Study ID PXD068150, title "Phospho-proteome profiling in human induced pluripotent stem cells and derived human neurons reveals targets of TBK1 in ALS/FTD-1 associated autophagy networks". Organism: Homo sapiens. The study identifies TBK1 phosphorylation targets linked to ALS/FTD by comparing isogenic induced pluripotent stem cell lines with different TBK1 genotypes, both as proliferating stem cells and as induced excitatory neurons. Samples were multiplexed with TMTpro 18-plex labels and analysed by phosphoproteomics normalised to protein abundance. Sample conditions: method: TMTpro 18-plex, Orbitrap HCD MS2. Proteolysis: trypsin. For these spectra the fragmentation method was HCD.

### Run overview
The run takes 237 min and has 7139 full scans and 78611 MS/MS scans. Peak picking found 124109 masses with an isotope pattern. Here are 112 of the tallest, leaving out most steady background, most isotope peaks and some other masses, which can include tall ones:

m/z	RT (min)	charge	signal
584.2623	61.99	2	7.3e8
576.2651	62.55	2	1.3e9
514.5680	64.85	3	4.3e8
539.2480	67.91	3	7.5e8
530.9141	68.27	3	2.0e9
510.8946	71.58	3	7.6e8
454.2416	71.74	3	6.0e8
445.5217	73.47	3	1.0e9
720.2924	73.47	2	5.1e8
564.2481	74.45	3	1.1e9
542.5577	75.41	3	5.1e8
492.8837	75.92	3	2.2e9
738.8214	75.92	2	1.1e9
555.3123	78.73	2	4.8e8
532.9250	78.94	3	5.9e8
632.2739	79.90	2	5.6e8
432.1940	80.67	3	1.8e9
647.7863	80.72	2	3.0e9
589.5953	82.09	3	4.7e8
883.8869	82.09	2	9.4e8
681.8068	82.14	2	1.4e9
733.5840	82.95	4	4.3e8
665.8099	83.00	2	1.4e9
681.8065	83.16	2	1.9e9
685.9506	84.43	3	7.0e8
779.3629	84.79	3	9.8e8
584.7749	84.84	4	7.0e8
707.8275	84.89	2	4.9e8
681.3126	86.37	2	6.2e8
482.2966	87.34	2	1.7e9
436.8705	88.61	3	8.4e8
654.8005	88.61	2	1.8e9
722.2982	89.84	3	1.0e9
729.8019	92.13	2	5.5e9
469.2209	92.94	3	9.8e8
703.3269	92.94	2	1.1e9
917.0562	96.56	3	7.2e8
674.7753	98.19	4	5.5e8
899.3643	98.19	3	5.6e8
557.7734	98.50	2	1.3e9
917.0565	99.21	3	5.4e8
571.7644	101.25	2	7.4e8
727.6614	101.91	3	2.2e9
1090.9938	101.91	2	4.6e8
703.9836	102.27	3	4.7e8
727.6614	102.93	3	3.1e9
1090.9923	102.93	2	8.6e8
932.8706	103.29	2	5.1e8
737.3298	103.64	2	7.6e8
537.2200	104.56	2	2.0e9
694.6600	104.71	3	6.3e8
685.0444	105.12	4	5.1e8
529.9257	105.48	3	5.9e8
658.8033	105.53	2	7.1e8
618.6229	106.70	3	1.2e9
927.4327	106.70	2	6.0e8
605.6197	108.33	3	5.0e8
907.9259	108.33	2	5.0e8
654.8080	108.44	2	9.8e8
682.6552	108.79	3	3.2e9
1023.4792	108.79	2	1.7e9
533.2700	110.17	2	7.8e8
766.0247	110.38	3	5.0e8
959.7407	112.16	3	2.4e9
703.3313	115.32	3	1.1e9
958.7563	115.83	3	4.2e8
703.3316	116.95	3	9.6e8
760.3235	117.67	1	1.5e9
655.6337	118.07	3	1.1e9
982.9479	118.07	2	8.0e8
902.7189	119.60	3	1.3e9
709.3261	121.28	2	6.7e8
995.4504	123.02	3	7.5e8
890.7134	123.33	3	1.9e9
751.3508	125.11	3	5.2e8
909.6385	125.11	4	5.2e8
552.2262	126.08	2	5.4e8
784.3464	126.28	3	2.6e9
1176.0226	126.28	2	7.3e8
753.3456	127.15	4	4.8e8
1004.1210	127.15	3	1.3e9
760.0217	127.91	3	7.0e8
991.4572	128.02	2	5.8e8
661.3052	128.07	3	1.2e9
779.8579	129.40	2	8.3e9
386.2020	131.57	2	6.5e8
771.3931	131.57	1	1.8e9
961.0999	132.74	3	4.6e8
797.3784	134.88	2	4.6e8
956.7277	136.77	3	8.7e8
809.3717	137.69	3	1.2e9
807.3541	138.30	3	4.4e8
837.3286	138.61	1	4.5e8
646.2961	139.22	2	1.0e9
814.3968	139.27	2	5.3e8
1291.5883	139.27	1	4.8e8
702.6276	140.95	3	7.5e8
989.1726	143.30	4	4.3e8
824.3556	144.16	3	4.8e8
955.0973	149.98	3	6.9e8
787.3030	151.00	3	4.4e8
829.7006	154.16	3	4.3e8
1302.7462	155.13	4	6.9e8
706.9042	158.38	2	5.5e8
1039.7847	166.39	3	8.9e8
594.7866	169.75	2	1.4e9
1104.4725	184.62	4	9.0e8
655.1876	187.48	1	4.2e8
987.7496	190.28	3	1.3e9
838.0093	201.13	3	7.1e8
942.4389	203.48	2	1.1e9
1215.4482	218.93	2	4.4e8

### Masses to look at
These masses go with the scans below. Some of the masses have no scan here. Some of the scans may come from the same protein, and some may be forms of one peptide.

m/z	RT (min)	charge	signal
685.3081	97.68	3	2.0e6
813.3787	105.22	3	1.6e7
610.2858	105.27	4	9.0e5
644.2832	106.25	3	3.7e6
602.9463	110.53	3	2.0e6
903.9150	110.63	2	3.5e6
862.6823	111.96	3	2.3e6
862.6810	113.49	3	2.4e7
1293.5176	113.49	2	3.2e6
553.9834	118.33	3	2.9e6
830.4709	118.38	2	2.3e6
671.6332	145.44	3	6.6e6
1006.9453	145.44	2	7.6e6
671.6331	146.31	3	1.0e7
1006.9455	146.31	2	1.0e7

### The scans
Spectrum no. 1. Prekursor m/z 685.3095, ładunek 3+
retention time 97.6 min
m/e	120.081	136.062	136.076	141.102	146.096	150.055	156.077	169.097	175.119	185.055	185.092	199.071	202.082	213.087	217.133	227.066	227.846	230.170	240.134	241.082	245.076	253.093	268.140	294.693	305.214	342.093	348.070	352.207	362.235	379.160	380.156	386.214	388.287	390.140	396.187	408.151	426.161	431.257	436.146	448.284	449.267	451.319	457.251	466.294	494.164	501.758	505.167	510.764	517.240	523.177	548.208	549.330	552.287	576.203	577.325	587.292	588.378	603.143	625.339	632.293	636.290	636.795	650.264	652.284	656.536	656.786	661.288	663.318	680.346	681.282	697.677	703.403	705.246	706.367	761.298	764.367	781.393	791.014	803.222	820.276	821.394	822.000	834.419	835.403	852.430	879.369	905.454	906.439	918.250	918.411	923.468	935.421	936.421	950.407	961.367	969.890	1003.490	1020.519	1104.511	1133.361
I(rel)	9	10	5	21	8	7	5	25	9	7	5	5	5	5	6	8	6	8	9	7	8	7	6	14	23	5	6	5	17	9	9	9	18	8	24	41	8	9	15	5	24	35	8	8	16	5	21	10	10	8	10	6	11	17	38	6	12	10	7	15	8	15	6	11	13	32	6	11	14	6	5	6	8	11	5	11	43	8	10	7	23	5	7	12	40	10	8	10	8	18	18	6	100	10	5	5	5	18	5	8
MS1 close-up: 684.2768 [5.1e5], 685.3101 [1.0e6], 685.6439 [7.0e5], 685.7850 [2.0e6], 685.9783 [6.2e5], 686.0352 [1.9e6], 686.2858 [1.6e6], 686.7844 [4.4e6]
Rank 1: [TMTpro]-GSQEDDPAATQRPPS[Phospho]N
Assignment confidence: 0.99
Fragment annotation: [(202.08, "y2-H3PO4"), (240.13, "internal-PAA"), (305.21, "cleaved tag"), (362.24, "b1"), (386.21, "internal-TQR"), (396.19, "y4-H3PO4"), (431.26, "b2-H2O"), (449.27, "b2"), (457.25, "internal-ATQR"), (494.16, "y4"), (510.76, "y10-H3PO4^2+"), (549.33, "a3"), (552.29, "y5-H3PO4"), (577.33, "b3"), (625.34, "internal-PAATQR"), (650.26, "y5"), (680.35, "y6-H3PO4"), (706.37, "b4"), (761.30, "y6-NH3"), (781.39, "y7-H3PO4"), (821.39, "b5"), (852.43, "y8-H3PO4"), (879.37, "y7"), (918.41, "b6-H2O"), (923.47, "y9-H3PO4"), (936.42, "b6"), (950.41, "y8"), (1020.52, "y10-H3PO4"), (1104.51, "b8")]

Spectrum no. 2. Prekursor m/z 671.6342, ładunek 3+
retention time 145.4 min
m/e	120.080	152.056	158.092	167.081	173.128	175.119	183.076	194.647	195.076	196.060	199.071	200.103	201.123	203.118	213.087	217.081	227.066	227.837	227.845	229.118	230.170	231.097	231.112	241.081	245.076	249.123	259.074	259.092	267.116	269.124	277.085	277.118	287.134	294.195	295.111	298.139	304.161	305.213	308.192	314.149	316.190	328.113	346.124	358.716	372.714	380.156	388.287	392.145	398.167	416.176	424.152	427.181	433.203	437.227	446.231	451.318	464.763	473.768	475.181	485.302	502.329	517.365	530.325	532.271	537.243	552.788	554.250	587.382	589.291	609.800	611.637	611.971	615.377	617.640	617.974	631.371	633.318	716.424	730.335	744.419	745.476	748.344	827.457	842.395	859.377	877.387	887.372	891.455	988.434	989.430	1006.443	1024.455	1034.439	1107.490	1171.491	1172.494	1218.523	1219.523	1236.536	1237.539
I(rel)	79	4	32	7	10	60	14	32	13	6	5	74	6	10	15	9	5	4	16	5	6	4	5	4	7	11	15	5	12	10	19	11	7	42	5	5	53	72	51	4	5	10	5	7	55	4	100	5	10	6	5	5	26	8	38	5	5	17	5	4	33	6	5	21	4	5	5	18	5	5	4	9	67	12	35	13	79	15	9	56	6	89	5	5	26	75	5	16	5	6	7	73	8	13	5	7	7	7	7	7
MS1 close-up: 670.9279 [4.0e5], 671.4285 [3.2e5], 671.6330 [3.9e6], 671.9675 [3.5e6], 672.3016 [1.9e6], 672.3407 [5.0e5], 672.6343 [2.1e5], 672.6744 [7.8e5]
Rank 1: [Acetyl]-AS[Phospho]K[TMTpro]EM[Oxidation]FEDTVEER
Assignment confidence: 0.99
Fragment annotation: [(120.08, "imm. F"), (158.09, "y1-NH3"), (173.13, "internal-TV-CO"), (175.12, "y1"), (183.08, "b2-H3PO4"), (199.07, "internal-DT-H2O"), (201.12, "internal-TV"), (217.08, "internal-DT"), (227.07, "internal-ED-H2O"), (229.12, "internal-VE"), (231.10, "internal-EE-CO"), (241.08, "internal-EE-H2O"), (245.08, "internal-ED"), (249.12, "internal-FE-CO"), (259.07, "internal-EM[Oxidation]-H2O"), (259.09, "internal-EE"), (267.12, "internal-M[Oxidation]F-CO"), (277.09, "internal-EM[Oxidation]"), (277.12, "internal-FE"), (287.13, "y2-NH3"), (295.11, "internal-M[Oxidation]F"), (304.16, "y2"), (305.21, "cleaved tag"), (308.19, "b3-H3PO4^2+"), (328.11, "internal-EDT-H2O"), (346.12, "internal-EDT"), (372.71, "b4-H3PO4^2+"), (392.15, "internal-FED"), (416.18, "y3-NH3"), (424.15, "internal-EM[Oxidation]F"), (433.20, "y3"), (446.23, "b5-H3PO4^2+"), (532.27, "y4"), (615.38, "b3-H3PO4"), (633.32, "y5"), (730.34, "y6-H2O"), (744.42, "b4-H3PO4"), (748.34, "y6"), (842.40, "b4"), (859.38, "y7-H2O"), (877.39, "y7"), (891.46, "b5-H3PO4"), (989.43, "b5"), (1006.44, "y8-H2O"), (1024.46, "y8"), (1107.49, "y9-CH4SO"), (1171.49, "y9"), (1172.49, "y9 iso1"), (1236.54, "y10-CH4SO"), (1237.54, "y10-CH4SO iso1")]

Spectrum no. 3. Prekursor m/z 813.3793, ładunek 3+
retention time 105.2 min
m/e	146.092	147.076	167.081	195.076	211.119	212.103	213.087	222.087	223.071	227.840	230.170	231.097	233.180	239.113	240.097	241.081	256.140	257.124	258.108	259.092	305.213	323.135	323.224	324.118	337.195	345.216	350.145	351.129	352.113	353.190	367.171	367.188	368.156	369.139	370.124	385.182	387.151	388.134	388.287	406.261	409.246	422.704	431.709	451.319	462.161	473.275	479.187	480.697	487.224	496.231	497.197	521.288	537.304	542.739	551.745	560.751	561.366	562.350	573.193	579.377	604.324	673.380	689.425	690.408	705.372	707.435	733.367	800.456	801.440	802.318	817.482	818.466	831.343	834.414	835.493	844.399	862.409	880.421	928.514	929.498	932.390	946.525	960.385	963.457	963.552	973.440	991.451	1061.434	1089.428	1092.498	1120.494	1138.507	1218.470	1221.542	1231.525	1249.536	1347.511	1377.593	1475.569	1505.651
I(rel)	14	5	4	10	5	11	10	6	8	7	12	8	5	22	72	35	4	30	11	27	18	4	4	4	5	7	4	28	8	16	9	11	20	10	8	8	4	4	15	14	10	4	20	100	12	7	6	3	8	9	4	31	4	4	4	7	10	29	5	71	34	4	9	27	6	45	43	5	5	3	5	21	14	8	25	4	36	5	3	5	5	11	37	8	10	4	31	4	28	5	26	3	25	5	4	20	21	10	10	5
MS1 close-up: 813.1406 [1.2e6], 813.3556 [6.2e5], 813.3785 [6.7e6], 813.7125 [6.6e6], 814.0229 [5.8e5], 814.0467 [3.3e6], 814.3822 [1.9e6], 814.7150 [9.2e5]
Rank 1: [TMTpro]-TDT[Phospho]EEEEEQQQQQK[TMTpro]
Assignment confidence: 0.99
Fragment annotation: [(231.10, "internal-EE-CO"), (240.10, "internal-EQ-H2O"), (241.08, "internal-EE-H2O"), (257.12, "internal-QQ"), (258.11, "internal-EQ"), (259.09, "internal-EE"), (305.21, "cleaved tag"), (369.14, "internal-EEQ-H2O"), (370.12, "internal-EEE-H2O"), (385.18, "internal-QQQ"), (387.15, "internal-EEQ"), (388.13, "internal-EEE"), (406.26, "b1"), (451.32, "y1"), (521.29, "b2"), (561.37, "y2-H2O"), (562.35, "y2-NH3"), (579.38, "y2"), (604.32, "b3-H3PO4"), (689.43, "y3-H2O"), (690.41, "y3-NH3"), (707.44, "y3"), (733.37, "b4-H3PO4"), (817.48, "y4-H2O"), (818.47, "y4-NH3"), (831.34, "b4"), (835.49, "y4"), (862.41, "b5-H3PO4"), (932.39, "a5"), (946.53, "y5-NH3"), (960.39, "b5"), (963.55, "y5"), (991.45, "b6-H3PO4"), (1061.43, "a6"), (1089.43, "b6"), (1120.49, "b7-H3PO4"), (1218.47, "b7"), (1249.54, "b8-H3PO4"), (1347.51, "b8"), (1377.59, "b9-H3PO4"), (1475.57, "b9"), (1505.65, "b10-H3PO4")]

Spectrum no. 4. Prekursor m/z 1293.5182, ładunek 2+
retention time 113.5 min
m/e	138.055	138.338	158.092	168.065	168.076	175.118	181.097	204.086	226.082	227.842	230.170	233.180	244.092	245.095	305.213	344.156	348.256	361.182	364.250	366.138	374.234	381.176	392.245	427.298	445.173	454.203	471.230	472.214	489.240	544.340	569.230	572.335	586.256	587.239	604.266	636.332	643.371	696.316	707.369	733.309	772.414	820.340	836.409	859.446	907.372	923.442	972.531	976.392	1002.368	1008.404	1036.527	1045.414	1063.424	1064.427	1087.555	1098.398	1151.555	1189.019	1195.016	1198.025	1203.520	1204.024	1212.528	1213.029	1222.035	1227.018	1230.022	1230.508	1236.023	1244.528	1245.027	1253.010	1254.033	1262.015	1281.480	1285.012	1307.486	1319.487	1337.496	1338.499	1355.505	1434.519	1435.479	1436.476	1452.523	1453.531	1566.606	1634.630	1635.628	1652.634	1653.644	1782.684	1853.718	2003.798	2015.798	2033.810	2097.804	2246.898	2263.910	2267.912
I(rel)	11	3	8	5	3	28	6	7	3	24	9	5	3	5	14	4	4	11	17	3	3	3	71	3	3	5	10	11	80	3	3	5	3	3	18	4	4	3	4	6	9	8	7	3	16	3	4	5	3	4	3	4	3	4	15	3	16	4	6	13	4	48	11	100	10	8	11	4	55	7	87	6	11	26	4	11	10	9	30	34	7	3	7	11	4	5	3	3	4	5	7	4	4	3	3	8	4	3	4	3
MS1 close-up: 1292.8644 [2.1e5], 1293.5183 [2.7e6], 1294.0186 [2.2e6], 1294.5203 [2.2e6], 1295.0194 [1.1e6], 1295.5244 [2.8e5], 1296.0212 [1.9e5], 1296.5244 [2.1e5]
Rank 1: [TMTpro]-SPM[Oxidation]AESLDGGC[Carbamidomethyl]SS[Phospho]SSEDQGER
Assignment confidence: 0.85
Other possibilities: [TMTpro]-SPM[Oxidation]AESLDGGC[Carbamidomethyl]S[Phospho]SSSEDQGER, 0.10
Same sequence; the site is what is uncertain.
Fragment annotation for the first candidate: [(158.09, "y1-NH3"), (175.12, "y1"), (305.21, "cleaved tag"), (344.16, "y3-NH3"), (361.18, "y3"), (364.25, "a1"), (392.25, "b1"), (445.17, "internal-PM[Oxidation]AE"), (471.23, "y4-H2O"), (472.21, "y4-NH3"), (489.24, "y4"), (572.34, "b3-CH4SO"), (586.26, "y5-H2O"), (587.24, "y5-NH3"), (604.27, "y5"), (636.33, "b3"), (643.37, "b4-CH4SO"), (707.37, "b4"), (733.31, "y6"), (772.41, "b5-CH4SO"), (820.34, "y7"), (836.41, "b5"), (859.45, "b6-CH4SO"), (907.37, "y8"), (923.44, "b6"), (972.53, "b7-CH4SO"), (976.39, "y9-H3PO4"), (1036.53, "b7"), (1063.42, "y10-H3PO4"), (1087.56, "b8-CH4SO"), (1151.56, "b8"), (1244.53, "precursor-H3PO4^2+"), (1285.01, "precursor-NH3^2+"), (1337.50, "y13-H3PO4"), (1338.50, "y13-H3PO4 iso1"), (1435.48, "y13"), (1436.48, "y13 iso1"), (1452.52, "y14-H3PO4"), (1453.53, "y14-H3PO4 iso1"), (1652.63, "y16-H3PO4"), (1653.64, "y16-H3PO4 iso1"), (1853.72, "b15"), (2097.80, "b17")]

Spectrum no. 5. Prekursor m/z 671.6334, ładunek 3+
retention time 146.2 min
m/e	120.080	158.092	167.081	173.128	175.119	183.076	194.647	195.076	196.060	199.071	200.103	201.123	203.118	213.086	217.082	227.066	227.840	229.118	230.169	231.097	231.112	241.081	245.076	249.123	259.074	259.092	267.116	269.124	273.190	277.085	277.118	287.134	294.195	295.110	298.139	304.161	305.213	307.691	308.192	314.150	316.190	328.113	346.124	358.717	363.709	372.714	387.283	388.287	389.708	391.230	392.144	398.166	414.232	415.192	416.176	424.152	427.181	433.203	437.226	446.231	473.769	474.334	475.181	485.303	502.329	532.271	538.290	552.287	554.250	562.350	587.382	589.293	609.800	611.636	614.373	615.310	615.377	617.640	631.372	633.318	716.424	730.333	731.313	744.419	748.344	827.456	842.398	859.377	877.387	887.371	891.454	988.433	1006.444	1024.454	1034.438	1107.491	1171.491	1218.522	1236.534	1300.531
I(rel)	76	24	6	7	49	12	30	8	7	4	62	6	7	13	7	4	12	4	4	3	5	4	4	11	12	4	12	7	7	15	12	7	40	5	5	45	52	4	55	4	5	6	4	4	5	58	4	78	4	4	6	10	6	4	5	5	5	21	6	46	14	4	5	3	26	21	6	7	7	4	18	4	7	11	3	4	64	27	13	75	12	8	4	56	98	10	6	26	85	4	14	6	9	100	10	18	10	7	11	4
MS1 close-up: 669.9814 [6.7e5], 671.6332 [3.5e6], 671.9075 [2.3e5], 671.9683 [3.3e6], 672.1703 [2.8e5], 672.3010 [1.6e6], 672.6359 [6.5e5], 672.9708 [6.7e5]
The same precursor as scan 2. The peaks in common include that scan's y2, y3, y4, y5, y6, y7, y8 and y9.
Rank 1: [Acetyl]-AS[Phospho]K[TMTpro]EM[Oxidation]FEDTVEER
Assignment confidence: 0.99
Fragment annotation: [(120.08, "imm. F"), (158.09, "y1-NH3"), (173.13, "internal-TV-CO"), (175.12, "y1"), (183.08, "b2-H3PO4"), (199.07, "internal-DT-H2O"), (201.12, "internal-TV"), (217.08, "internal-DT"), (227.07, "internal-ED-H2O"), (229.12, "internal-VE"), (231.10, "internal-EE-CO"), (241.08, "internal-EE-H2O"), (245.08, "internal-ED"), (249.12, "internal-FE-CO"), (259.07, "internal-EM[Oxidation]-H2O"), (259.09, "internal-EE"), (267.12, "internal-M[Oxidation]F-CO"), (277.09, "internal-EM[Oxidation]"), (277.12, "internal-FE"), (287.13, "y2-NH3"), (295.11, "internal-M[Oxidation]F"), (304.16, "y2"), (305.21, "cleaved tag"), (308.19, "b3-H3PO4^2+"), (328.11, "internal-EDT-H2O"), (346.12, "internal-EDT"), (372.71, "b4-H3PO4^2+"), (392.14, "internal-FED"), (415.19, "y3-H2O"), (416.18, "y3-NH3"), (424.15, "internal-EM[Oxidation]F"), (433.20, "y3"), (446.23, "b5-H3PO4^2+"), (532.27, "y4"), (562.35, "internal-K[TMTpro]E"), (615.31, "y5-H2O"), (615.38, "b3-H3PO4"), (633.32, "y5"), (730.33, "y6-H2O"), (731.31, "y6-NH3"), (744.42, "b4-H3PO4"), (748.34, "y6"), (842.40, "b4"), (859.38, "y7-H2O"), (877.39, "y7"), (891.45, "b5-H3PO4"), (1006.44, "y8-H2O"), (1024.45, "y8"), (1107.49, "y9-CH4SO"), (1171.49, "y9"), (1236.53, "y10-CH4SO"), (1300.53, "y10")]

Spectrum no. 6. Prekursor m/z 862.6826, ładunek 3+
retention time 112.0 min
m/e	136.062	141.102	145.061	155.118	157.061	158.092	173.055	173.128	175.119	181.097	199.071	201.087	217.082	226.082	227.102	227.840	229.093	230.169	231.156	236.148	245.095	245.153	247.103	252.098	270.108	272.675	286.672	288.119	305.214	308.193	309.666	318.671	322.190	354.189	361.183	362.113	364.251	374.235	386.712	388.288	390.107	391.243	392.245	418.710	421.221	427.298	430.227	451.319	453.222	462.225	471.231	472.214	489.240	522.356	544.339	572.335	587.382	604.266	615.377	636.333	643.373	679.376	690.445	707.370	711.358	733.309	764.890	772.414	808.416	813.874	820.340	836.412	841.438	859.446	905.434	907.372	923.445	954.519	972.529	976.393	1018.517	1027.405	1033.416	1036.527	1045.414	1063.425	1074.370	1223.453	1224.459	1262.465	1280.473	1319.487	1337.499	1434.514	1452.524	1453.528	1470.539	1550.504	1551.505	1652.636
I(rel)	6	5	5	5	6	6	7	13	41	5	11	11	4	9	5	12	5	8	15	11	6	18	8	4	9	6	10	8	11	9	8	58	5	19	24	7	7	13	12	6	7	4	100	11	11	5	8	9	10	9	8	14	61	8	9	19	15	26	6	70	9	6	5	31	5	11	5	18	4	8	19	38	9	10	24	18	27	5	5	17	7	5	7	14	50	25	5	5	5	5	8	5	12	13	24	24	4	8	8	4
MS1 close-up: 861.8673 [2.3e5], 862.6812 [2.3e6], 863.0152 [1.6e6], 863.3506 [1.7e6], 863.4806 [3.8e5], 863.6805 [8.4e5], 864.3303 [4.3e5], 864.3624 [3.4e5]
Same neutral mass as scan 4, at another charge. Recurring here: that scan's b7, y1, y3, y4, y5, y6, y7 and y8.
Rank 1: [TMTpro]-SPM[Oxidation]AESLDGGC[Carbamidomethyl]SS[Phospho]SSEDQGER
Assignment confidence: 0.95
Fragment annotation: [(145.06, "internal-DG-CO"), (158.09, "y1-NH3"), (173.06, "internal-DG"), (175.12, "y1"), (181.10, "y3^2+"), (199.07, "internal-ES-H2O"), (201.09, "internal-AE"), (217.08, "internal-ES"), (245.10, "internal-PM[Oxidation]"), (270.11, "internal-AES-H2O"), (288.12, "internal-AES"), (305.21, "cleaved tag"), (361.18, "y3"), (362.11, "internal-GGC[Carbamidomethyl]S"), (364.25, "a1"), (390.11, "internal-DGGC[Carbamidomethyl]"), (392.25, "b1"), (471.23, "y4-H2O"), (472.21, "y4-NH3"), (489.24, "y4"), (572.34, "b3-CH4SO"), (604.27, "y5"), (636.33, "b3"), (643.37, "b4-CH4SO"), (679.38, "a4"), (707.37, "b4"), (733.31, "y6"), (772.41, "b5-CH4SO"), (808.42, "a5"), (820.34, "y7"), (836.41, "b5"), (859.45, "b6-CH4SO"), (905.43, "b6-H2O"), (907.37, "y8"), (923.45, "b6"), (972.53, "b7-CH4SO"), (976.39, "y9-H3PO4"), (1018.52, "b7-H2O"), (1036.53, "b7"), (1063.43, "y10-H3PO4"), (1074.37, "y9"), (1223.45, "y11-H3PO4"), (1224.46, "y11-H3PO4 iso1"), (1280.47, "y12-H3PO4"), (1337.50, "y13-H3PO4"), (1452.52, "y14-H3PO4"), (1453.53, "y14-H3PO4 iso1"), (1550.50, "y14"), (1551.51, "y14 iso1"), (1652.64, "y16-H3PO4")]

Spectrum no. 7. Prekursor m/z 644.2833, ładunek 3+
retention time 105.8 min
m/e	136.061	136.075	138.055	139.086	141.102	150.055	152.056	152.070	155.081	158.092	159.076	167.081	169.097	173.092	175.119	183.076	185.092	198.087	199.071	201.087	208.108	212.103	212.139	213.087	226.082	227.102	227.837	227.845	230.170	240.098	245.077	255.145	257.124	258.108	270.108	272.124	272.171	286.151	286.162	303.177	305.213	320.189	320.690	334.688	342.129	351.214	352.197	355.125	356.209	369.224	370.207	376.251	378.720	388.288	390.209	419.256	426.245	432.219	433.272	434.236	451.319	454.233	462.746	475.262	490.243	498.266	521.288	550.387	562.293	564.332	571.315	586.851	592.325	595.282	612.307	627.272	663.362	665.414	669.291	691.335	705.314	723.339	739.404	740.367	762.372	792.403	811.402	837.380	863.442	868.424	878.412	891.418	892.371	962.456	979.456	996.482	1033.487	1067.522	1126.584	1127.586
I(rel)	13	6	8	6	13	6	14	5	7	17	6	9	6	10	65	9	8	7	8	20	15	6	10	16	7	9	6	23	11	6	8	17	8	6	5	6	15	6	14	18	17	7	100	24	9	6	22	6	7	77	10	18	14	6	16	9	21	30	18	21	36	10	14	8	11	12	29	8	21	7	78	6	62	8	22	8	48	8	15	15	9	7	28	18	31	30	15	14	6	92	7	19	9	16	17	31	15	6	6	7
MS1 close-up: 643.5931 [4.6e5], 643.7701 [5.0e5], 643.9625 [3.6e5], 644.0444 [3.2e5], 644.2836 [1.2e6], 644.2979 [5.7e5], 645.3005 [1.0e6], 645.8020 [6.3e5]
Rank 1: [TMTpro]-AGS[Phospho]S[Phospho]PAQGAQNEPPR
Assignment confidence: 0.99
Fragment annotation: [(158.09, "y1-NH3"), (175.12, "y1"), (255.15, "y2-NH3"), (257.12, "internal-AQG"), (272.17, "y2"), (305.21, "cleaved tag"), (351.21, "y3-H2O"), (352.20, "y3-NH3"), (369.22, "y3"), (376.25, "b1"), (433.27, "b2"), (498.27, "y4"), (595.28, "y5-NH3"), (612.31, "y5"), (669.29, "b4-H3PO4"), (723.34, "y6-NH3"), (740.37, "y6"), (811.40, "y7"), (837.38, "b6-H3PO4"), (868.42, "y8"), (979.46, "y9-NH3"), (996.48, "y9"), (1067.52, "y10")]

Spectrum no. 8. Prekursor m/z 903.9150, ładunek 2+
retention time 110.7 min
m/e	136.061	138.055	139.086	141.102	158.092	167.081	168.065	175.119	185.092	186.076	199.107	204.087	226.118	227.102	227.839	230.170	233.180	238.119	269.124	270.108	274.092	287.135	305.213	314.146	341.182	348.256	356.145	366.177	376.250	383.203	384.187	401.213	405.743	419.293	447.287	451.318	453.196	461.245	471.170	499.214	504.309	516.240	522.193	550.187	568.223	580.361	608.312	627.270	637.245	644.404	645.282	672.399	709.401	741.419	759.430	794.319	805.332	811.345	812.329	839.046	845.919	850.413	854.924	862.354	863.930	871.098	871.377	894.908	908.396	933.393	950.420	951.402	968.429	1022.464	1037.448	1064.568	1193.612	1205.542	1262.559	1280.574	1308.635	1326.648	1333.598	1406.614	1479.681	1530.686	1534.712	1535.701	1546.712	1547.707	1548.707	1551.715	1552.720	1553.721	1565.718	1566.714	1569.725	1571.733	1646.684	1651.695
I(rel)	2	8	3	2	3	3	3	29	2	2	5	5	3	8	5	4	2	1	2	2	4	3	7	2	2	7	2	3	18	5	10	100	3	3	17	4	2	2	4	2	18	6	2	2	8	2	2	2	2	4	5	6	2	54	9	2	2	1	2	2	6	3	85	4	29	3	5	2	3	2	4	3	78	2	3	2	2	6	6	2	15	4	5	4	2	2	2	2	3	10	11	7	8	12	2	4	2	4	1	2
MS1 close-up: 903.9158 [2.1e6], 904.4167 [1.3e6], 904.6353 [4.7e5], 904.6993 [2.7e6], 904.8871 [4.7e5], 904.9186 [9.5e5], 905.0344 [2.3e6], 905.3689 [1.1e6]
Rank 1: [TMTpro]-AAGPAS[Phospho]PPEEDPER
Assignment confidence: 0.99
Fragment annotation: [(158.09, "y1-NH3"), (175.12, "y1"), (199.11, "internal-PE-CO"), (226.12, "internal-AGP"), (227.10, "internal-PE"), (287.14, "y2-NH3"), (305.21, "cleaved tag"), (348.26, "a1"), (356.15, "internal-PEE"), (376.25, "b1"), (383.20, "y3-H2O"), (384.19, "y3-NH3"), (401.21, "y3"), (419.29, "a2"), (447.29, "b2"), (453.20, "internal-PPEE"), (471.17, "internal-PEED"), (499.21, "y4-NH3"), (504.31, "b3"), (516.24, "y4"), (568.22, "y9^2+"), (627.27, "y5-H2O"), (644.40, "a5"), (645.28, "y5"), (672.40, "b5"), (741.42, "b6-H3PO4"), (854.92, "precursor-H3PO4^2+"), (871.38, "y7"), (894.91, "precursor-H2O^2+"), (950.42, "y8-H2O"), (951.40, "y8-NH3"), (968.43, "y8"), (1037.45, "y9-H3PO4"), (1064.57, "b9-H3PO4"), (1193.61, "b10-H3PO4"), (1205.54, "y11-H3PO4"), (1262.56, "y12-H3PO4"), (1308.64, "b11-H3PO4"), (1333.60, "y13-H3PO4"), (1406.61, "b11")]

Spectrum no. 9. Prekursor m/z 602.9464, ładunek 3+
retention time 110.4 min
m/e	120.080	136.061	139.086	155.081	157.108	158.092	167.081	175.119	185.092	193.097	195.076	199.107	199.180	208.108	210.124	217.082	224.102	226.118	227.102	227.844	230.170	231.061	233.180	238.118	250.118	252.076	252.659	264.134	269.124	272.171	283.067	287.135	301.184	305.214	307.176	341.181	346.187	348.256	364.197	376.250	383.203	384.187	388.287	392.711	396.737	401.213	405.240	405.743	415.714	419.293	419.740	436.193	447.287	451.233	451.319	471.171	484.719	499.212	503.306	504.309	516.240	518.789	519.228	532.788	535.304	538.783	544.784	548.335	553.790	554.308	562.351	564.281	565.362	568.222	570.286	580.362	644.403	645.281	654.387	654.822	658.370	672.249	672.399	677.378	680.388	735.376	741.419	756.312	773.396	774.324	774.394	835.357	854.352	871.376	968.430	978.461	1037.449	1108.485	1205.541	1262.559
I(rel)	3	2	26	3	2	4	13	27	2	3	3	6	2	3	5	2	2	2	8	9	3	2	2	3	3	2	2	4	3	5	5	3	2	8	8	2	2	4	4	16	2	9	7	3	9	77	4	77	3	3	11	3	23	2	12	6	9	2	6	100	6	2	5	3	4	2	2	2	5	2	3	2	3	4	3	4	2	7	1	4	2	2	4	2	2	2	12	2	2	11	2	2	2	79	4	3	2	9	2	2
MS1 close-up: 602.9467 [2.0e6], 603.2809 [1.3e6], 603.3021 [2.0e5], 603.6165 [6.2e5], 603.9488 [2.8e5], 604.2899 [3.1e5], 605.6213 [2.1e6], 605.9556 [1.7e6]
Same neutral mass as scan 8, at another charge and at about the same time. Recurring here: that scan's b5, y1, y3, y4, y5, y7, y8 and y9^2+.
Rank 1: [TMTpro]-AAGPAS[Phospho]PPEEDPER
Assignment confidence: 0.99
Fragment annotation: [(155.08, "internal-GP"), (157.11, "y1-H2O"), (158.09, "y1-NH3"), (175.12, "y1"), (199.11, "internal-PE-CO"), (226.12, "internal-AGP"), (227.10, "internal-PE"), (287.14, "y2-NH3"), (305.21, "cleaved tag"), (348.26, "a1"), (376.25, "b1"), (383.20, "y3-H2O"), (384.19, "y3-NH3"), (401.21, "y3"), (419.29, "a2"), (436.19, "y7^2+"), (447.29, "b2"), (471.17, "internal-PEED"), (484.72, "y8^2+"), (499.21, "y4-NH3"), (504.31, "b3"), (516.24, "y4"), (519.23, "y9-H3PO4^2+"), (568.22, "y9^2+"), (570.29, "precursor-H3PO4^3+"), (644.40, "a5"), (645.28, "y5"), (654.39, "b5-H2O"), (672.40, "b5"), (741.42, "b6-H3PO4"), (756.31, "y6-H2O"), (774.32, "y6"), (854.35, "y7-NH3"), (871.38, "y7"), (968.43, "y8"), (1037.45, "y9-H3PO4"), (1108.49, "y10-H3PO4"), (1205.54, "y11-H3PO4"), (1262.56, "y12-H3PO4")]

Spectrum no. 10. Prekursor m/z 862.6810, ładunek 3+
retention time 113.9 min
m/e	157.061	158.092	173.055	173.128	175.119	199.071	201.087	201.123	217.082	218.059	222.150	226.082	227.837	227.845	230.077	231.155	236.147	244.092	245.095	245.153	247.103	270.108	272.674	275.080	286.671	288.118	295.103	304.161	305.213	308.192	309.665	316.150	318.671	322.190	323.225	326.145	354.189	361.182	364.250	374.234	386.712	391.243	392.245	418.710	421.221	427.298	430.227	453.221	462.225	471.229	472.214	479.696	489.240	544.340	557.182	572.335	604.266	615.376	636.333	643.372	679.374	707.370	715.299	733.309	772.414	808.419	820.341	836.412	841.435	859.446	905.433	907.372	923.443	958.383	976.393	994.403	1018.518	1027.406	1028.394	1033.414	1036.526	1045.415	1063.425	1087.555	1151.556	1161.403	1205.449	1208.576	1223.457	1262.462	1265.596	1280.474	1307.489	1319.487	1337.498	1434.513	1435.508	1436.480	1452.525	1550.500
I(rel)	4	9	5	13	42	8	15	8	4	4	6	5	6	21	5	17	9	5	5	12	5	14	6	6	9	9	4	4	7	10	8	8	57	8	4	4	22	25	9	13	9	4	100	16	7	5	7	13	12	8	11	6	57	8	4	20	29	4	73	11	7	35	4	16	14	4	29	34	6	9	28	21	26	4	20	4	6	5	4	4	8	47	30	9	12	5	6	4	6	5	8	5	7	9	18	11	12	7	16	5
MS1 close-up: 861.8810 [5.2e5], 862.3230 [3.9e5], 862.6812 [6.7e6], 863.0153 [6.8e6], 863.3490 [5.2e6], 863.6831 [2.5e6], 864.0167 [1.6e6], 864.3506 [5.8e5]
Same neutral mass as scan 4, at another charge and at about the same time. A modification may sit on another residue here, which would move the fragments between the two sites. Shared peaks include scan 4's b8, y1, y3, y4, y5, y6, y7 and y8.
Rank 1: [TMTpro]-SPM[Oxidation]AESLDGGC[Carbamidomethyl]S[Phospho]SSSEDQGER
Assignment confidence: 0.60
Other possibilities: [TMTpro]-SPM[Oxidation]AESLDGGC[Carbamidomethyl]SS[Phospho]SSEDQGER, 0.40
Same sequence; the site is what is uncertain.
Fragment annotation for the first candidate: [(158.09, "y1-NH3"), (173.06, "internal-DG"), (173.13, "internal-SL-CO"), (175.12, "y1"), (199.07, "internal-ES-H2O"), (201.09, "internal-AE"), (201.12, "internal-SL"), (217.08, "internal-ES"), (218.06, "internal-GC[Carbamidomethyl]"), (230.08, "internal-DGG"), (244.09, "internal-DQ"), (245.10, "internal-PM[Oxidation]"), (270.11, "internal-AES-H2O"), (275.08, "internal-GGC[Carbamidomethyl]"), (288.12, "internal-AES"), (304.16, "y2"), (305.21, "cleaved tag"), (316.15, "internal-SLD"), (361.18, "y3"), (364.25, "a1"), (392.25, "b1"), (471.23, "y4-H2O"), (472.21, "y4-NH3"), (489.24, "y4"), (572.34, "b3-CH4SO"), (604.27, "y5"), (636.33, "b3"), (643.37, "b4-CH4SO"), (679.37, "a4"), (707.37, "b4"), (715.30, "y6-H2O"), (733.31, "y6"), (772.41, "b5-CH4SO"), (808.42, "a5"), (820.34, "y7"), (836.41, "b5"), (859.45, "b6-CH4SO"), (905.43, "b6-H2O"), (907.37, "y8"), (923.44, "b6"), (976.39, "y9-H2O"), (994.40, "y9"), (1018.52, "b7-H2O"), (1036.53, "b7"), (1063.43, "y10-H3PO4"), (1087.56, "b8-CH4SO"), (1151.56, "b8"), (1161.40, "y10"), (1208.58, "b9"), (1223.46, "y11-H3PO4"), (1265.60, "b10"), (1280.47, "y12-H3PO4"), (1337.50, "y13-H3PO4"), (1452.53, "y14-H3PO4"), (1550.50, "y14")]

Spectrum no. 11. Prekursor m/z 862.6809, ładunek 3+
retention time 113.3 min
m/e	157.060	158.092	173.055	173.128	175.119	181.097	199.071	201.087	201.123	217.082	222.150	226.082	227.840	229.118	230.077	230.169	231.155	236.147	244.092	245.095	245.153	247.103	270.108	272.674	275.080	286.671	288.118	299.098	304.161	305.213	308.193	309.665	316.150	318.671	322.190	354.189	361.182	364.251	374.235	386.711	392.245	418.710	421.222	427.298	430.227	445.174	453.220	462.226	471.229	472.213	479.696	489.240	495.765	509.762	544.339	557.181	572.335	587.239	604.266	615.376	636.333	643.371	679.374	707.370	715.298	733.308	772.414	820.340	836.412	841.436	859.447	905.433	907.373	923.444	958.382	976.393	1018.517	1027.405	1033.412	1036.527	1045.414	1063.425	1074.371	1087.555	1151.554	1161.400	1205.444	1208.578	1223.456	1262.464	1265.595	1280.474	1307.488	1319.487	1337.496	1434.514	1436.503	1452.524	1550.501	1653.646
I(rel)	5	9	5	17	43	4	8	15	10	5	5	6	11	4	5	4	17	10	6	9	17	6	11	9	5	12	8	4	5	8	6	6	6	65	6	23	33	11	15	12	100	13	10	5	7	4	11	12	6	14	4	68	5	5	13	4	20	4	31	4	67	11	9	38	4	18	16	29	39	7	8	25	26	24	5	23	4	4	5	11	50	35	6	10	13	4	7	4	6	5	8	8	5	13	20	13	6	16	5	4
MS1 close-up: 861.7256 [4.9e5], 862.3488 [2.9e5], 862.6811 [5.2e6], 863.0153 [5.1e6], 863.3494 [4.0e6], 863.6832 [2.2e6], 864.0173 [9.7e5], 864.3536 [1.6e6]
The same neutral mass as scan 4, in a different charge state and at about the same time. Shared peaks include scan 4's b8, y1, y3, y4, y5, y6, y7 and y8.
Rank 1: [TMTpro]-SPM[Oxidation]AESLDGGC[Carbamidomethyl]SS[Phospho]SSEDQGER
Assignment confidence: 0.95
Fragment annotation: [(158.09, "y1-NH3"), (173.06, "internal-DG"), (173.13, "internal-SL-CO"), (175.12, "y1"), (181.10, "y3^2+"), (199.07, "internal-ES-H2O"), (201.09, "internal-AE"), (201.12, "internal-SL"), (217.08, "internal-ES"), (229.12, "internal-LD"), (230.08, "internal-DGG"), (244.09, "internal-DQ"), (245.10, "internal-PM[Oxidation]"), (270.11, "internal-AES-H2O"), (275.08, "internal-GGC[Carbamidomethyl]"), (288.12, "internal-AES"), (304.16, "y2"), (305.21, "cleaved tag"), (316.15, "internal-SLD"), (361.18, "y3"), (364.25, "a1"), (392.25, "b1"), (445.17, "internal-PM[Oxidation]AE"), (471.23, "y4-H2O"), (472.21, "y4-NH3"), (489.24, "y4"), (572.34, "b3-CH4SO"), (587.24, "y5-NH3"), (604.27, "y5"), (636.33, "b3"), (643.37, "b4-CH4SO"), (679.37, "a4"), (707.37, "b4"), (715.30, "y6-H2O"), (733.31, "y6"), (772.41, "b5-CH4SO"), (820.34, "y7"), (836.41, "b5"), (859.45, "b6-CH4SO"), (905.43, "b6-H2O"), (907.37, "y8"), (923.44, "b6"), (976.39, "y9-H3PO4"), (1018.52, "b7-H2O"), (1036.53, "b7"), (1063.43, "y10-H3PO4"), (1074.37, "y9"), (1087.56, "b8-CH4SO"), (1151.55, "b8"), (1161.40, "y10"), (1208.58, "b9"), (1223.46, "y11-H3PO4"), (1265.60, "b10"), (1280.47, "y12-H3PO4"), (1337.50, "y13-H3PO4"), (1452.52, "y14-H3PO4"), (1550.50, "y14")]

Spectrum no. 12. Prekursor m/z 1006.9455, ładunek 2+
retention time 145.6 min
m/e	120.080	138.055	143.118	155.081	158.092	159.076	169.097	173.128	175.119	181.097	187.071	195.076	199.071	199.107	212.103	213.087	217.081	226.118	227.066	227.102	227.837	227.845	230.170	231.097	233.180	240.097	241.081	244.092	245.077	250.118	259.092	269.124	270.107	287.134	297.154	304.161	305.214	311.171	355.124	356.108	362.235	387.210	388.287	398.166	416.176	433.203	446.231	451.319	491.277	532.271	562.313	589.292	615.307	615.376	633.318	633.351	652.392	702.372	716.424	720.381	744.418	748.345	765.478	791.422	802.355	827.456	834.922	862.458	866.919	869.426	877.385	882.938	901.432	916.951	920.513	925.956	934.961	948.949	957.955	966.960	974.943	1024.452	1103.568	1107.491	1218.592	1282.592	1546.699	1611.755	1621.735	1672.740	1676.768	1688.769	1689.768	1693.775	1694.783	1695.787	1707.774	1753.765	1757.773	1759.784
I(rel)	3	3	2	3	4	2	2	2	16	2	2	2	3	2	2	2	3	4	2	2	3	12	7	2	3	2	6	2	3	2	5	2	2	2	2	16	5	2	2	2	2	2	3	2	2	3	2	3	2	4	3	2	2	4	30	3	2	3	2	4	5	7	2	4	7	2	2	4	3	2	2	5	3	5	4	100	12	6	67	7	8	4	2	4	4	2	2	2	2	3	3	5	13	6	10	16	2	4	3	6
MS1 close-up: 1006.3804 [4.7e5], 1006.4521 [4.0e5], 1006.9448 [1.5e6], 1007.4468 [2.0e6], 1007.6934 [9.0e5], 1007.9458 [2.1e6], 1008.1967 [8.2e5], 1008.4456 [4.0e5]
Same neutral mass as scan 5, in a different charge state. Recurring here: scan 5's y1, y2, y3, y4, y5, y6, y7 and y8.
Rank 1: [Acetyl]-AS[Phospho]K[TMTpro]EM[Oxidation]FEDTVEER
Assignment confidence: 0.99
Fragment annotation: [(120.08, "imm. F"), (158.09, "y1-NH3"), (175.12, "y1"), (287.13, "y2-NH3"), (304.16, "y2"), (305.21, "cleaved tag"), (416.18, "y3-NH3"), (433.20, "y3"), (532.27, "y4"), (615.31, "y5-H2O"), (615.38, "b3-H3PO4"), (633.32, "y5"), (744.42, "b4-H3PO4"), (748.35, "y6"), (834.92, "y11-CH4SO^2+"), (866.92, "y11^2+"), (877.39, "y7"), (901.43, "y12-H3PO4^2+"), (957.96, "precursor-H3PO4^2+"), (974.94, "precursor-CH4SO^2+"), (1024.45, "y8"), (1107.49, "y9-CH4SO"), (1282.59, "b8-H3PO4"), (1611.76, "b11-H3PO4")]

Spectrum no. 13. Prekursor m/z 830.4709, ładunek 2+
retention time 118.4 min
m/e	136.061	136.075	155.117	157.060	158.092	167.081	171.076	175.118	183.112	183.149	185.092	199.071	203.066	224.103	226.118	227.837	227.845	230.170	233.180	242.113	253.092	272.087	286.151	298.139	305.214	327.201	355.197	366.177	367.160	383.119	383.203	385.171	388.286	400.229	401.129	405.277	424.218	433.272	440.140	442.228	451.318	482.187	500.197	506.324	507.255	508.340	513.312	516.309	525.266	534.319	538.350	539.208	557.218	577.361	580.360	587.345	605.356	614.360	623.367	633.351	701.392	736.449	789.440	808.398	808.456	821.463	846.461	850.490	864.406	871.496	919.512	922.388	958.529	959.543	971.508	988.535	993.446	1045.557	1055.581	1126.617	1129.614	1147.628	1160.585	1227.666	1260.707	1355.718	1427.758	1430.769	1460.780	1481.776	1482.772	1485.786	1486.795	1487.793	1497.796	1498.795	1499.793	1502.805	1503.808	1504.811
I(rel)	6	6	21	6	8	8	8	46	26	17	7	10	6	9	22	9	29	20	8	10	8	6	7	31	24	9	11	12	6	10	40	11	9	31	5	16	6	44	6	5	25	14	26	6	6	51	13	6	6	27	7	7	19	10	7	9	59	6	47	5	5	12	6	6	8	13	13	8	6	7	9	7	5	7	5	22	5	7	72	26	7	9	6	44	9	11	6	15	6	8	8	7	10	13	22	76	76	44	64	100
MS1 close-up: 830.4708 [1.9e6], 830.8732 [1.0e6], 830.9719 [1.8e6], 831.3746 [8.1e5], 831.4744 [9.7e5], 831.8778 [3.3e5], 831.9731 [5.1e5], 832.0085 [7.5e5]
Rank 1: [TMTpro]-QTAPSGLSTLPQR
Assignment confidence: 0.99
Fragment annotation: [(158.09, "y1-NH3"), (175.12, "y1"), (224.10, "internal-PSG-H2O"), (242.11, "internal-PSG"), (286.15, "y2-NH3"), (305.21, "cleaved tag"), (355.20, "internal-PSGL"), (383.20, "y3-NH3"), (400.23, "y3"), (405.28, "a1"), (433.27, "b1"), (442.23, "internal-PSGLS"), (506.32, "a2"), (513.31, "y4"), (516.31, "b2-H2O"), (534.32, "b2"), (577.36, "a3"), (587.35, "b3-H2O"), (605.36, "b3"), (614.36, "y5"), (701.39, "y6"), (789.44, "b5"), (821.46, "precursor-H2O^2+"), (846.46, "b6"), (871.50, "y8"), (958.53, "y9"), (959.54, "b7"), (1055.58, "y10"), (1126.62, "y11"), (1129.61, "b9-H2O"), (1147.63, "b9"), (1227.67, "y12"), (1260.71, "b10")]

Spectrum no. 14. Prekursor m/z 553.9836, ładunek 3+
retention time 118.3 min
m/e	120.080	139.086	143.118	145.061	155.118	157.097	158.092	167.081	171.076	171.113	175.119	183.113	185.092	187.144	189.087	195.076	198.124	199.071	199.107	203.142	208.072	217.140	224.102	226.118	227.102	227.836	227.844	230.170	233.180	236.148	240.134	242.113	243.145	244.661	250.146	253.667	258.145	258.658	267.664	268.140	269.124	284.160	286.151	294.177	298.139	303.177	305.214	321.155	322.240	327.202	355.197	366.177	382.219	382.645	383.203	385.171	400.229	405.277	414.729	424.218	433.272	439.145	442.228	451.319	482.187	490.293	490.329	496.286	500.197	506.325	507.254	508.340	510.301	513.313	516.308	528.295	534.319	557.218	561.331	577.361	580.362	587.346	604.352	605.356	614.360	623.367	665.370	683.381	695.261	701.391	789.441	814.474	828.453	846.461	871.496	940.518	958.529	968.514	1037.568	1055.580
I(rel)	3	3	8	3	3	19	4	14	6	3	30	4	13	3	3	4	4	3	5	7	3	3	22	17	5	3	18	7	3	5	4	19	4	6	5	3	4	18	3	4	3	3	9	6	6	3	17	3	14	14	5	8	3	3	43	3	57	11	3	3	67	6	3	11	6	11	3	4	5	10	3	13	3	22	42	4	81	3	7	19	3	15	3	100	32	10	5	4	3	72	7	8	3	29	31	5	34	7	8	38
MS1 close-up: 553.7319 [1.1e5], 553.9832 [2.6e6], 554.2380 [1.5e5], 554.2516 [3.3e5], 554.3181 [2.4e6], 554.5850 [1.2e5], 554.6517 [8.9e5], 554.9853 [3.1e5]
Same neutral mass as scan 13, in a different charge state and at about the same time. Shared peaks include scan 13's y1, y3, y4, y5, y6, y8, y9 and y10.
Rank 1: [TMTpro]-QTAPSGLSTLPQR
Assignment confidence: 0.99
Fragment annotation: [(143.12, "internal-GL-CO"), (145.06, "internal-SG"), (157.10, "internal-PS-CO"), (158.09, "y1-NH3"), (167.08, "internal-PS-H2O"), (171.08, "internal-ST-H2O"), (171.11, "internal-GL"), (175.12, "y1"), (185.09, "internal-PS"), (189.09, "internal-ST"), (198.12, "internal-PQ-CO"), (224.10, "internal-PSG-H2O"), (226.12, "internal-PQ"), (240.13, "internal-SGL-H2O"), (242.11, "internal-PSG"), (258.15, "internal-SGL"), (286.15, "y2-NH3"), (303.18, "y2"), (305.21, "cleaved tag"), (355.20, "internal-PSGL"), (382.22, "y3-H2O"), (383.20, "y3-NH3"), (400.23, "y3"), (405.28, "a1"), (433.27, "b1"), (442.23, "internal-PSGLS"), (496.29, "y4-NH3"), (506.33, "a2"), (513.31, "y4"), (516.31, "b2-H2O"), (528.30, "y10^2+"), (534.32, "b2"), (577.36, "a3"), (587.35, "b3-H2O"), (605.36, "b3"), (614.36, "y5"), (683.38, "y6-H2O"), (701.39, "y6"), (789.44, "b5"), (814.47, "y7"), (828.45, "b6-H2O"), (846.46, "b6"), (871.50, "y8"), (940.52, "y9-H2O"), (958.53, "y9"), (1037.57, "y10-H2O"), (1055.58, "y10")]

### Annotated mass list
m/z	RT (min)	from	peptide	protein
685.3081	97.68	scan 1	[TMTpro]-GSQEDDPAATQRPPS[Phospho]N	TCF20
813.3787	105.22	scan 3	[TMTpro]-TDT[Phospho]EEEEEQQQQQK[TMTpro]	TCF20
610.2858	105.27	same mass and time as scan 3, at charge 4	[TMTpro]-TDT[Phospho]EEEEEQQQQQK[TMTpro]	TCF20
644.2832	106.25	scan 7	[TMTpro]-AGS[Phospho]S[Phospho]PAQGAQNEPPR	TCF20
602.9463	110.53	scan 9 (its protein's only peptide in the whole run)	[TMTpro]-AAGPAS[Phospho]PPEEDPER	ZNF512B (rests on one peptide)
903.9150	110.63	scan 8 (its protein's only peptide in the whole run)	[TMTpro]-AAGPAS[Phospho]PPEEDPER	ZNF512B (rests on one peptide)
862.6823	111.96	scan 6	[TMTpro]-SPM[Oxidation]AESLDGGC[Carbamidomethyl]SS[Phospho]SSEDQGER	TCF20
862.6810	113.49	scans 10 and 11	[TMTpro]-SPM[Oxidation]AESLDGGC[Carbamidomethyl]SS[Phospho]SSEDQGER	TCF20
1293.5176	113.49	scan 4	[TMTpro]-SPM[Oxidation]AESLDGGC[Carbamidomethyl]SS[Phospho]SSEDQGER (site uncertain)	TCF20
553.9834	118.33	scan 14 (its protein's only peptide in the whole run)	[TMTpro]-QTAPSGLSTLPQR	AURKB (rests on one peptide)
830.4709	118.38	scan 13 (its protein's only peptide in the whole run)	[TMTpro]-QTAPSGLSTLPQR	AURKB (rests on one peptide)
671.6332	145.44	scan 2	[Acetyl]-AS[Phospho]K[TMTpro]EM[Oxidation]FEDTVEER	RBBP7
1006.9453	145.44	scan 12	[Acetyl]-AS[Phospho]K[TMTpro]EM[Oxidation]FEDTVEER	RBBP7
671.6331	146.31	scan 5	[Acetyl]-AS[Phospho]K[TMTpro]EM[Oxidation]FEDTVEER	RBBP7
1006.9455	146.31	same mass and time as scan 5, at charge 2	[Acetyl]-AS[Phospho]K[TMTpro]EM[Oxidation]FEDTVEER	RBBP7

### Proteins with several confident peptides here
- Scans 1, 3, 4, 6, 7, 10 and 11: 4 peptides of Transcription factor 20 (TCF20, Q9UGU0). These scans cover residues 513-533, 556-570, 626-641 and 1762-1775 of its 1960 residues.